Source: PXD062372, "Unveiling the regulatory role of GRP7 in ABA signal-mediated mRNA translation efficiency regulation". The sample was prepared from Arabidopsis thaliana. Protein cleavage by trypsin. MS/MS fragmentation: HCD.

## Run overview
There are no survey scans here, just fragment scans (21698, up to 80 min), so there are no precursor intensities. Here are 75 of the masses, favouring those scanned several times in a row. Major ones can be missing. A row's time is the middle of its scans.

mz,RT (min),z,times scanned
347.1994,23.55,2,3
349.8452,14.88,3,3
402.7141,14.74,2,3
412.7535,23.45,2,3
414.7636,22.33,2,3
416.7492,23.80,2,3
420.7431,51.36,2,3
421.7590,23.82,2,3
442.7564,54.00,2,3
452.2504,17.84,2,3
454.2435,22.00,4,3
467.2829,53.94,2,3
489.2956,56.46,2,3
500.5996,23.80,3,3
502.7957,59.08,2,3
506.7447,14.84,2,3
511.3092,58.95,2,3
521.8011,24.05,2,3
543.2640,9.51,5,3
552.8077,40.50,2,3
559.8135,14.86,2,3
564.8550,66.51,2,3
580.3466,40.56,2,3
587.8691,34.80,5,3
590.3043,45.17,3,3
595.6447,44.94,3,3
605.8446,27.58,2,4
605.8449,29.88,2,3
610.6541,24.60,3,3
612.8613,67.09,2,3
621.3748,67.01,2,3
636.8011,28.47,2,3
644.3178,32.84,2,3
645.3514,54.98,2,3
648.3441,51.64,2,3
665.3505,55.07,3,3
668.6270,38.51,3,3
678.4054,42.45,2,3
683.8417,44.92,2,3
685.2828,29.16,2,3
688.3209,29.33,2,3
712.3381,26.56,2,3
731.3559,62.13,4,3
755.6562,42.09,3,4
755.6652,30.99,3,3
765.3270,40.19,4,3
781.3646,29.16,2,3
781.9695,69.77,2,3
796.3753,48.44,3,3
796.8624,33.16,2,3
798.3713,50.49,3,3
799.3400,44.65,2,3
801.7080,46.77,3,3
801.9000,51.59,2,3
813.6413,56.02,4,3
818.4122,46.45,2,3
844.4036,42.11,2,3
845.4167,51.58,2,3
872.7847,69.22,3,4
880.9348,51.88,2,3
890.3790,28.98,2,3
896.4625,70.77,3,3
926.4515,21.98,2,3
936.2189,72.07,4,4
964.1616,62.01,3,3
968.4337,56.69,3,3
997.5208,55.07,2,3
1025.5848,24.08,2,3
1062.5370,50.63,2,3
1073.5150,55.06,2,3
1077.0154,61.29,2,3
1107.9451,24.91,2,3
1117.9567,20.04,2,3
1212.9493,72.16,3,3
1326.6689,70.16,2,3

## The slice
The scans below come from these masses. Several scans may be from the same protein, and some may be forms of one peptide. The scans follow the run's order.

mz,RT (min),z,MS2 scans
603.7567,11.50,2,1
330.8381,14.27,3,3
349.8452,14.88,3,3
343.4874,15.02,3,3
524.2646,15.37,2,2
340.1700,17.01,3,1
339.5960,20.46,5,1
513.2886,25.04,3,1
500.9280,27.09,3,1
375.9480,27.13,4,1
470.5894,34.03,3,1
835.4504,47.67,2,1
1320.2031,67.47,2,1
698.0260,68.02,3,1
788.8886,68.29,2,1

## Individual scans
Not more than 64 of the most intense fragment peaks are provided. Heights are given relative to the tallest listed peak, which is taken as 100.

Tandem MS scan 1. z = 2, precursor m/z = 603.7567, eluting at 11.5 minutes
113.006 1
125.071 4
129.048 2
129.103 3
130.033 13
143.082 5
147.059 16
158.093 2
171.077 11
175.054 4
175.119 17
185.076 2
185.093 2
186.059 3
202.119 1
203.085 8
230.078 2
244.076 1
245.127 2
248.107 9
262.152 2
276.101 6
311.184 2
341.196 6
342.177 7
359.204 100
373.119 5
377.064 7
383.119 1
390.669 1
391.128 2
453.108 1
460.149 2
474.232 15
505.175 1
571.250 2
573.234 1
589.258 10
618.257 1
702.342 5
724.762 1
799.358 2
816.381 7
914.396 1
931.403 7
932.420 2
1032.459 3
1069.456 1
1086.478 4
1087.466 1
Shortlist:
1) C[Propionamide]TDNLDDPSR [fairly confident]
Annotation: 147.06 a1; 158.09 y1-NH3; 175.12 y1; 185.09 int. PS; 230.08 int. DN; 245.13 y2-NH3; 248.11 a2; 262.15 y2; 276.10 b2; 341.20 y3-H2O; 342.18 y3-NH3; 359.20 y3; 373.12 b3-H2O; 391.13 b3; 474.23 y4; 505.18 b4; 571.25 y5-H2O; 589.26 y5; 618.26 b5; 702.34 y6; 799.36 y7-NH3; 816.38 y7; 914.40 y8-NH3; 931.40 y8; 1032.46 y9

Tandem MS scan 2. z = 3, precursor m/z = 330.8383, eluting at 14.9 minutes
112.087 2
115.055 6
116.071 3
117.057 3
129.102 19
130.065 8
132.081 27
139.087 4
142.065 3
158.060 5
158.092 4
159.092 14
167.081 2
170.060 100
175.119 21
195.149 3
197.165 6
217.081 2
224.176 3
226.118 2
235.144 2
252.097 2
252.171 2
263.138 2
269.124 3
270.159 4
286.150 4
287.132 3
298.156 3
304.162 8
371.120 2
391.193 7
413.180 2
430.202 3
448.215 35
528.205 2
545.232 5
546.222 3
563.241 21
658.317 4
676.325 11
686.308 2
Shortlist:
1) WKIDGSER [confident]
Annotation: 112.09 imm. R-NH3; 158.09 b2^2; 159.09 imm. W; 175.12 y1; 286.15 y2-H2O; 287.13 y2-NH3; 298.16 b2-NH3; 304.16 y2; 391.19 y3; 430.20 y4-H2O; 448.22 y4; 545.23 y5-H2O; 563.24 y5; 658.32 y6-H2O; 676.33 y6

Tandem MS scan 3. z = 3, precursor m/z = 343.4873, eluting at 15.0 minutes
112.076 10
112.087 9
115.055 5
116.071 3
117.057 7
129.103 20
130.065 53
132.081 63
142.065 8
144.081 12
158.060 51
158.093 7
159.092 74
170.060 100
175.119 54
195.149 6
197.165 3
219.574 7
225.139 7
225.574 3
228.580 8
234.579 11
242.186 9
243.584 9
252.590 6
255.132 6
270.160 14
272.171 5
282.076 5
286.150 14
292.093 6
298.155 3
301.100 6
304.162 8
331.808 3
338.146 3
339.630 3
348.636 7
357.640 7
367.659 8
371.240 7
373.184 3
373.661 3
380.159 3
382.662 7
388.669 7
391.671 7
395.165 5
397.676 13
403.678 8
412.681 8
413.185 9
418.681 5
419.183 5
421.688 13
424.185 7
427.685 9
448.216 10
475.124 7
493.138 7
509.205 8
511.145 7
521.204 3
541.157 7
Relative to scan 2, this peptide measures about 37.95 Da heavier. Recurring here: scan 2's b2^2, y1, y2 and y4.
Shortlist:
1) WKIDGSER with a calcium ion in place of two protons (+37.947 Da); the site is not settled [fairly confident]
Annotation: 112.09 imm. R-NH3; 158.09 b2^2; 159.09 imm. W; 175.12 y1; 286.15 y2-H2O; 292.09 y5-H2O^2; 298.16 b2-NH3; 301.10 y5^2; 304.16 y2; 348.64 y6-H2O^2; 357.64 y6^2; 373.18 y3-H2O; 412.68 y7-H2O^2; 421.69 y7^2; 448.22 y4

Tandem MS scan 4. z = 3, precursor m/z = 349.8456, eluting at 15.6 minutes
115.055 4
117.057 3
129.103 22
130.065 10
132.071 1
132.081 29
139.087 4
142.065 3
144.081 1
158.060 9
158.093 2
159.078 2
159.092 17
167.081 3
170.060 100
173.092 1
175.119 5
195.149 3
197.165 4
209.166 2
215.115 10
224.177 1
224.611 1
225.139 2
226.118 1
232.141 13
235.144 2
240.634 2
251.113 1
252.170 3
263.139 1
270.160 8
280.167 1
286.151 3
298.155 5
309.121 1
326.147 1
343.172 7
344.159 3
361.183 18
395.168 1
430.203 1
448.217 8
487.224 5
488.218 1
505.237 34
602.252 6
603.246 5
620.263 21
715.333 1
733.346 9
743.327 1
Against scan 2, the neutral mass is about 57.02 Da heavier. Shared peaks include scan 2's b2^2 and y1. Moved by the same mass: that scan's y2 to 361.18, y3 to 448.22, y4 to 505.24, y5 to 620.26, y6 to 733.35.
Shortlist:
1) WKIDGSE[Carbamidomethyl]R [tentative]
Annotation: 158.09 b2^2; 159.09 imm. W; 175.12 y1; 224.61 y3^2; 298.16 b2-NH3; 343.17 y2-H2O; 344.16 y2-NH3; 361.18 y2; 430.20 y3-H2O; 448.22 y3; 487.22 y4-H2O; 505.24 y4; 602.25 y5-H2O; 620.26 y5; 715.33 y6-H2O; 733.35 y6

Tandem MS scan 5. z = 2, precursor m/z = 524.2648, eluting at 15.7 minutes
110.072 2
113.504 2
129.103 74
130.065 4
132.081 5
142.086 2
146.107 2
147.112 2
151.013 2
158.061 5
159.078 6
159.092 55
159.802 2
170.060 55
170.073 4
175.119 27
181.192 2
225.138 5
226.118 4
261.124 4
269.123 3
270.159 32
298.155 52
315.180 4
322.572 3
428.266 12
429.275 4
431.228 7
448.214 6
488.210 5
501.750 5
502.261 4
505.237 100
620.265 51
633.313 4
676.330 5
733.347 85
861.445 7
Against scan 2, this peptide measures about 57.02 Da heavier. Shared peaks include scan 2's y1. Moved by the same mass: that scan's y3 to 448.21, y4 to 505.24, y5 to 620.27, y6 to 733.35.
Shortlist:
1) WKIDGSE[Carbamidomethyl]R [leaning]
Annotation: 159.09 imm. W; 175.12 y1; 298.16 b2-NH3; 315.18 b2; 428.27 b3; 431.23 y7^2; 448.21 y3; 488.21 y4-NH3; 505.24 y4; 620.27 y5; 733.35 y6; 861.45 y7

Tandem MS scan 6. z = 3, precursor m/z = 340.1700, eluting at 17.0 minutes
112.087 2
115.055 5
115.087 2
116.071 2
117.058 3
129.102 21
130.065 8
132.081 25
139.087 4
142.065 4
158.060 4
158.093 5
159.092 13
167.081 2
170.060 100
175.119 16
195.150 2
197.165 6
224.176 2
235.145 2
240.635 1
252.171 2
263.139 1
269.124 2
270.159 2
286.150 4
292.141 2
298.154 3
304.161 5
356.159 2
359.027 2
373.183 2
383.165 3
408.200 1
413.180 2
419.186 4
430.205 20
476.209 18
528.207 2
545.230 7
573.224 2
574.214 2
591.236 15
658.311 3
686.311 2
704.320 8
Relative to scan 2, the neutral mass is about 28.00 Da heavier. Recurring here: that scan's b2^2, y1 and y2. Moved by the same mass: that scan's y3 to 419.19, y4 to 476.21, y5 to 591.24, y6 to 704.32.
Shortlist:
1) WKIDGS[Formyl]ER [fairly confident]
Annotation: 112.09 imm. R-NH3; 158.09 b2^2; 159.09 imm. W; 175.12 y1; 286.15 y2-H2O; 298.15 b2-NH3; 304.16 y2; 408.20 y7-NH3^2; 419.19 y3; 476.21 y4; 573.22 y5-H2O; 574.21 y5-NH3; 591.24 y5; 686.31 y6-H2O; 704.32 y6

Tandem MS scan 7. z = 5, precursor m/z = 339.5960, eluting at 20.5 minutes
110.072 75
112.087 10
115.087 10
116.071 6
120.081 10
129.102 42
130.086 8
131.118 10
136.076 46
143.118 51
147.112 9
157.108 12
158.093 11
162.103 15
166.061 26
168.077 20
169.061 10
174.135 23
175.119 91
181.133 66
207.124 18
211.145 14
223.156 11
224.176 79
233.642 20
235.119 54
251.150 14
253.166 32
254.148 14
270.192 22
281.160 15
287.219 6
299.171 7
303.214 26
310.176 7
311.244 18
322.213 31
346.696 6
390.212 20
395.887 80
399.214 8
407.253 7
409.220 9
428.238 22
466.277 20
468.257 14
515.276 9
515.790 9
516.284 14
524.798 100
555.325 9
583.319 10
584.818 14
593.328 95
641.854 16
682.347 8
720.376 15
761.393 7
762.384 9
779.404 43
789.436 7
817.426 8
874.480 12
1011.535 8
Shortlist:
1) IQGIPHLRPSEYKR [confident]
Annotation: 110.07 imm. H; 112.09 imm. R-NH3; 136.08 imm. Y; 157.11 y1-H2O; 158.09 y1-NH3; 175.12 y1; 207.12 int. PH-CO; 211.15 int. IP; 223.16 int. HL-CO; 233.64 y3^2; 235.12 int. PH; 251.15 int. HL; 270.19 int. LR; 281.16 b3-H2O; 299.17 b3; 303.21 y2; 395.89 y9^3; 407.25 int. HLR; 428.24 y10^3; 466.28 y3; 468.26 y7^2; 515.79 y8-H2O^2; 516.28 y8-NH3^2; 524.80 y8^2; 584.82 y9-NH3^2; 593.33 y9^2; 641.85 y10^2; 682.35 y5; 761.39 y6-H2O; 762.38 y6-NH3; 779.40 y6

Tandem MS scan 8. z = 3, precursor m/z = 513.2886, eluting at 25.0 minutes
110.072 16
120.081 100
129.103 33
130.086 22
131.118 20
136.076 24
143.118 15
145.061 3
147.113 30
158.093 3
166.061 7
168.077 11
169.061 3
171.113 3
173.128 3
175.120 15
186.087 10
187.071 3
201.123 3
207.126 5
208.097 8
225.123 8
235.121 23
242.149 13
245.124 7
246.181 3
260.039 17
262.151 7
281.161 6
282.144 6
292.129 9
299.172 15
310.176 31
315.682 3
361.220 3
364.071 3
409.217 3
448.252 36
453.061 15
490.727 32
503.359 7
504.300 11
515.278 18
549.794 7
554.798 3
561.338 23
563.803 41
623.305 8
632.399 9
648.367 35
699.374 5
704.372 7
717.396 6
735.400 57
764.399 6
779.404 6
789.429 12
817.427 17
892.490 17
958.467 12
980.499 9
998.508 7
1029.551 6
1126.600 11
Relative to scan 7, the neutral mass is about 156.10 Da lighter. Recurring here: scan 7's b3. Moved by the same mass, divided by the ion's charge: scan 7's y2 to 147.11 (y1 here), y3 to 310.18 (y2 here), y6 to 623.31 (y5 here), y9^2 to 515.28 (y8^2 here), y10^2 to 563.80 (y9^2 here).
Shortlist:
1) IQGIPHLRPSEYK [confident]
Annotation: 110.07 imm. H; 129.10 y1-H2O; 130.09 y1-NH3; 136.08 imm. Y; 147.11 y1; 225.12 b2-NH3; 242.15 b2; 281.16 b3-H2O; 282.14 b3-NH3; 299.17 b3; 310.18 y2; 504.30 int. PHLR; 515.28 y8^2; 554.80 y9-H2O^2; 563.80 y9^2; 623.31 y5; 704.37 y12-NH3^2; 779.40 y6; 892.49 y7; 1029.55 y8; 1126.60 y9

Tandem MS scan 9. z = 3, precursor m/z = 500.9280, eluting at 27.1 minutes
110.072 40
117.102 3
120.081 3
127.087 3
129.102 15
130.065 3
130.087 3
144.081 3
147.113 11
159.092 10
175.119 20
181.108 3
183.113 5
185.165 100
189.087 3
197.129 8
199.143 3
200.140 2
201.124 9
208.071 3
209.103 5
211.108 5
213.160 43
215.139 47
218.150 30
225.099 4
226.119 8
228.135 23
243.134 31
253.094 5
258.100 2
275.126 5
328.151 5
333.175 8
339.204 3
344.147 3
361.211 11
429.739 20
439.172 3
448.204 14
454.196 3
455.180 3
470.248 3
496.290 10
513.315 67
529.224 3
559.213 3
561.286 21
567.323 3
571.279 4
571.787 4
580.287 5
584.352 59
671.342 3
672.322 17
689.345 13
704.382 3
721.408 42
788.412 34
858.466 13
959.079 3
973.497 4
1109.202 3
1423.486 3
Shortlist:
1) IEVWDHHAPQLR [confident]
Annotation: 110.07 imm. H; 159.09 imm. W; 175.12 y1; 181.11 int. HA-CO; 209.10 int. HA; 215.14 a2; 225.10 int. DH-CO; 226.12 int. PQ; 243.13 b2; 253.09 int. DH; 275.13 int. HH; 339.20 int. PQL; 361.21 y6^2; 429.74 y7^2; 439.17 int. WDH; 496.29 y4-NH3; 513.32 y4; 567.32 y5-NH3; 580.29 y9^2; 584.35 y5; 704.38 y6-NH3; 721.41 y6; 858.47 y7; 973.50 y8

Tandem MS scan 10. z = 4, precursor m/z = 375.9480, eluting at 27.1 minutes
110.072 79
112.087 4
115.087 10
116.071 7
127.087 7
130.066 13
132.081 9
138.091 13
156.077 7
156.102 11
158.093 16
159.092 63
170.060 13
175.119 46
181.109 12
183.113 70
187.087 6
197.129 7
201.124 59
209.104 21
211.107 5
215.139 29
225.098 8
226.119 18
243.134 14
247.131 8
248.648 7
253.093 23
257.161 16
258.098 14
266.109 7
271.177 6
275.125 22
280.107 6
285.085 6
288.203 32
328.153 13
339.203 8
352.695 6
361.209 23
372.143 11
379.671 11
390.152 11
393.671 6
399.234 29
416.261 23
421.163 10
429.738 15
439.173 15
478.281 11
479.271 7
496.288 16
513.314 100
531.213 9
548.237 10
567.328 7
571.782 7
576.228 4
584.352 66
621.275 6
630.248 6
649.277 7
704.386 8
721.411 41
Same neutral mass as scan 9, in a different charge state and at about the same time. Recurring here: that scan's b2, y1, y4, y5, y6, y6^2 and y7^2.
Shortlist:
1) IEVWDHHAPQLR [confident]
Annotation: 110.07 imm. H; 112.09 imm. R-NH3; 158.09 y1-NH3; 159.09 imm. W; 175.12 y1; 181.11 int. HA-CO; 209.10 int. HA; 215.14 a2; 225.10 int. DH-CO; 226.12 int. PQ; 243.13 b2; 247.13 int. HH-CO; 248.65 y4-NH3^2; 253.09 int. DH; 257.16 y4^2; 271.18 y2-NH3; 275.13 int. HH; 288.20 y2; 339.20 int. PQL; 352.70 y6-NH3^2; 361.21 y6^2; 390.15 int. DHH; 399.23 y3-NH3; 416.26 y3; 429.74 y7^2; 439.17 int. WDH; 496.29 y4-NH3; 513.31 y4; 567.33 y5-NH3; 571.78 y9-NH3^2; 576.23 int. WDHH; 584.35 y5; 704.39 y6-NH3; 721.41 y6

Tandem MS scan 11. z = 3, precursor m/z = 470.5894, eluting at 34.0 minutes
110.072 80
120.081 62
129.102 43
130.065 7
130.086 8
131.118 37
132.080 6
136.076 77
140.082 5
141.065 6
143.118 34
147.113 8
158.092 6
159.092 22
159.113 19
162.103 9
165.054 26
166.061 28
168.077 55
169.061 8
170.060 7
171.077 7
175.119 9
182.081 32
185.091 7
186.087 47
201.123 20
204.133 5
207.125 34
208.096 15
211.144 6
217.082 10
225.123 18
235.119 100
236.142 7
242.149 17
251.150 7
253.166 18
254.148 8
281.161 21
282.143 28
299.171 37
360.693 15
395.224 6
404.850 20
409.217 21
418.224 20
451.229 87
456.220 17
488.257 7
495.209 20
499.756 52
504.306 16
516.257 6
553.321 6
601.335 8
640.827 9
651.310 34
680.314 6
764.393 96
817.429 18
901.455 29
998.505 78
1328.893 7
Relative to scan 8, the neutral mass is about 128.10 Da lighter. The peaks in common include scan 8's b2 and b3. Shifted by that mass: scan 8's y2 to 182.08 (y1 here), y5 to 495.21 (y4 here), y6 to 651.31 (y5 here), y7 to 764.39 (y6 here), y8 to 901.46 (y7 here).
Shortlist:
1) IQGIPHLRPSEY [confident]
Annotation: 110.07 imm. H; 136.08 imm. Y; 158.09 int. QG-CO; 182.08 y1; 185.09 int. PS; 186.09 int. QG; 207.13 int. PH-CO; 211.14 int. IP; 217.08 int. SE; 225.12 b2-NH3; 235.12 int. PH; 242.15 b2; 251.15 int. HL; 281.16 b3-H2O; 282.14 b3-NH3; 299.17 b3; 395.22 b4-NH3; 451.23 y7^2; 495.21 y4; 499.76 y8^2; 504.31 int. PHLR; 651.31 y5; 764.39 y6; 901.46 y7; 998.51 y8

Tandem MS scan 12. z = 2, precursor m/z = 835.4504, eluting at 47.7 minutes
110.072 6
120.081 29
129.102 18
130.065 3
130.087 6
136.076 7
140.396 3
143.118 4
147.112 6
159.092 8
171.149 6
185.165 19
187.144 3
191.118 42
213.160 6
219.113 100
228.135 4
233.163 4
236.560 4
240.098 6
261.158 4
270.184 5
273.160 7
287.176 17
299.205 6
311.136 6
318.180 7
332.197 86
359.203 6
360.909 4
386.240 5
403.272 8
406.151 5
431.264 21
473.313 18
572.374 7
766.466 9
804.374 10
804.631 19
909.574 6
Shortlist:
1) AFIVVGDSN[Deamidated]GHVGLGVK [tentative]
Annotation: 110.07 imm. H; 120.08 imm. F; 129.10 y1-H2O; 130.09 y1-NH3; 147.11 y1; 185.17 int. IV-CO; 191.12 a2; 213.16 int. IV; 219.11 b2; 228.14 int. GLG; 233.16 int. FI-CO; 261.16 int. FI; 270.18 int. VGL; 332.20 b3; 403.27 a4; 431.26 b4; 473.31 y5; 572.37 y6; 766.47 y8

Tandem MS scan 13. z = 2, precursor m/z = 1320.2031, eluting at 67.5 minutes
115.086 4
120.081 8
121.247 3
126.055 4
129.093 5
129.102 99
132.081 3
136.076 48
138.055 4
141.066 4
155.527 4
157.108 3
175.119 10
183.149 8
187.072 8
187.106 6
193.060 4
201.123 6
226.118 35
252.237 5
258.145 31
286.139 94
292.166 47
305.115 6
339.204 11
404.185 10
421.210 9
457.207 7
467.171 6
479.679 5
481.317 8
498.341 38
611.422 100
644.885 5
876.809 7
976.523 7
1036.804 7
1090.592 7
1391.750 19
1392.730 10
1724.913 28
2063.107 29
Shortlist:
1) ADVYKPQLGYISTLNSYDLPILR [fairly confident]
Annotation: 136.08 imm. Y; 157.11 y1-H2O; 175.12 y1; 187.07 b2; 201.12 int. IS; 226.12 int. PQ; 258.15 a3; 286.14 b3; 292.17 int. YK; 339.20 int. PQL; 421.21 int. GYIS; 481.32 y4-NH3; 498.34 y4; 611.42 y5; 1090.59 y9; 1391.75 y12; 1724.91 y15; 2063.11 y18

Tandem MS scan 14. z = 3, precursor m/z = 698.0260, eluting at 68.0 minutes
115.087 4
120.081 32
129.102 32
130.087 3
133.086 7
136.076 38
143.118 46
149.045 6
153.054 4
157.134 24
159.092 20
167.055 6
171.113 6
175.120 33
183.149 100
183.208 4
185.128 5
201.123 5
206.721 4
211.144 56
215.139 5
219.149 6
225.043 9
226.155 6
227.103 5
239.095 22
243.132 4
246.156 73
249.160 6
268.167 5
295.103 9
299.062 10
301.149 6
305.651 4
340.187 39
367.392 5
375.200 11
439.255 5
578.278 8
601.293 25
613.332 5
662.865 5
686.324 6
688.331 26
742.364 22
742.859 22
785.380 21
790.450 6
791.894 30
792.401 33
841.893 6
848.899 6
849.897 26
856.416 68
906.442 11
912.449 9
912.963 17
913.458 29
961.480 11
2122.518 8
Shortlist: unknown

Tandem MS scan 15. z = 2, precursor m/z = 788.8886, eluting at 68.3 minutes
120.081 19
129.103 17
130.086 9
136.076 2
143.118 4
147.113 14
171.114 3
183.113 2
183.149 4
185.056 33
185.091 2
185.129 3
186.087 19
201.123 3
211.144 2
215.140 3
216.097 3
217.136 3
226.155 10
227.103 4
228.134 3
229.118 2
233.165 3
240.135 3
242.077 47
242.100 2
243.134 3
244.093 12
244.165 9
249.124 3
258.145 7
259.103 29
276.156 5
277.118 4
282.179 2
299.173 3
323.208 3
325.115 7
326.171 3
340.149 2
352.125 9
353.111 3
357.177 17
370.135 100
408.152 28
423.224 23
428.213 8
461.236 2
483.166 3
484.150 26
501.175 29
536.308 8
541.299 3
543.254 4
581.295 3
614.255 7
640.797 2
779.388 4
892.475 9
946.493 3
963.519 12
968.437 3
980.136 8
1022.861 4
Shortlist:
1) SN[Ammonia-loss]GQMLAINEIFEK [leaning]
Annotation: 120.08 imm. F; 129.10 y1-H2O; 130.09 y1-NH3; 147.11 y1; 185.06 b2; 185.13 int. LA; 186.09 int. GQ; 215.14 int. EI-CO; 216.10 int. NE-CO; 228.13 int. IN; 242.08 b3; 243.13 int. EI; 244.09 int. NE; 249.12 int. FE-CO; 258.15 y2-H2O; 276.16 y2; 277.12 int. FE; 299.17 int. AIN; 352.13 b4-H2O; 353.11 b4-NH3; 357.18 int. INE; 370.14 b4; 423.22 y3; 428.21 int. AINE; 483.17 b5-H2O; 484.15 b5-NH3; 501.18 b5; 536.31 y4; 614.26 b6; 779.39 y6; 892.48 y7; 946.49 y8-NH3; 963.52 y8

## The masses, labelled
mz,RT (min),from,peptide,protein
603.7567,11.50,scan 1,C[Propionamide]TDNLDDPSR,CRA1
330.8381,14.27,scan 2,WKIDGSER,-
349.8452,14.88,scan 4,WKIDGSE[Carbamidomethyl]R (uncertain),-
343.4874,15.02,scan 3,"WKIDGSER, carrying a calcium ion in place of two protons (+37.947 Da) at an undetermined site",-
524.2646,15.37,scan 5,WKIDGSE[Carbamidomethyl]R (uncertain),-
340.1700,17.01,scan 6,WKIDGS[Formyl]ER,-
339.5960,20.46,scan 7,IQGIPHLRPSEYKR,RPL34A
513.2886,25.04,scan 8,IQGIPHLRPSEYK,RPL34A
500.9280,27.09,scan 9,IEVWDHHAPQLR,CRA1 (or a close relative)
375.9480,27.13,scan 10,IEVWDHHAPQLR,CRA1 (or a close relative)
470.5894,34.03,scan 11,IQGIPHLRPSEY,RPL34A
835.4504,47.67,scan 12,AFIVVGDSN[Deamidated]GHVGLGVK (uncertain),"RPS2D, if the peptide is right"
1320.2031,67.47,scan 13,ADVYKPQLGYISTLNSYDLPILR,CRA1
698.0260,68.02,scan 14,no label,-
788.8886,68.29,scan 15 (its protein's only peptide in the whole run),SN[Ammonia-loss]GQMLAINEIFEK (uncertain),"RPL18AD (or a close relative), if the peptide is right (rests on one peptide)"

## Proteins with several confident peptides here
- Scans 1, 9, 10 and 13: 3 peptides of 12S seed storage protein CRA1 (CRA1, P15455). These scans cover residues 57-68 and 293-325 of its 472 residues. 1 of the peptides could also come from a close relative.
- Scans 7, 8 and 11: 3 peptides of Large ribosomal subunit protein eL34z (RPL34A, Q42351). These scans cover residues 51-64 of its 120 residues.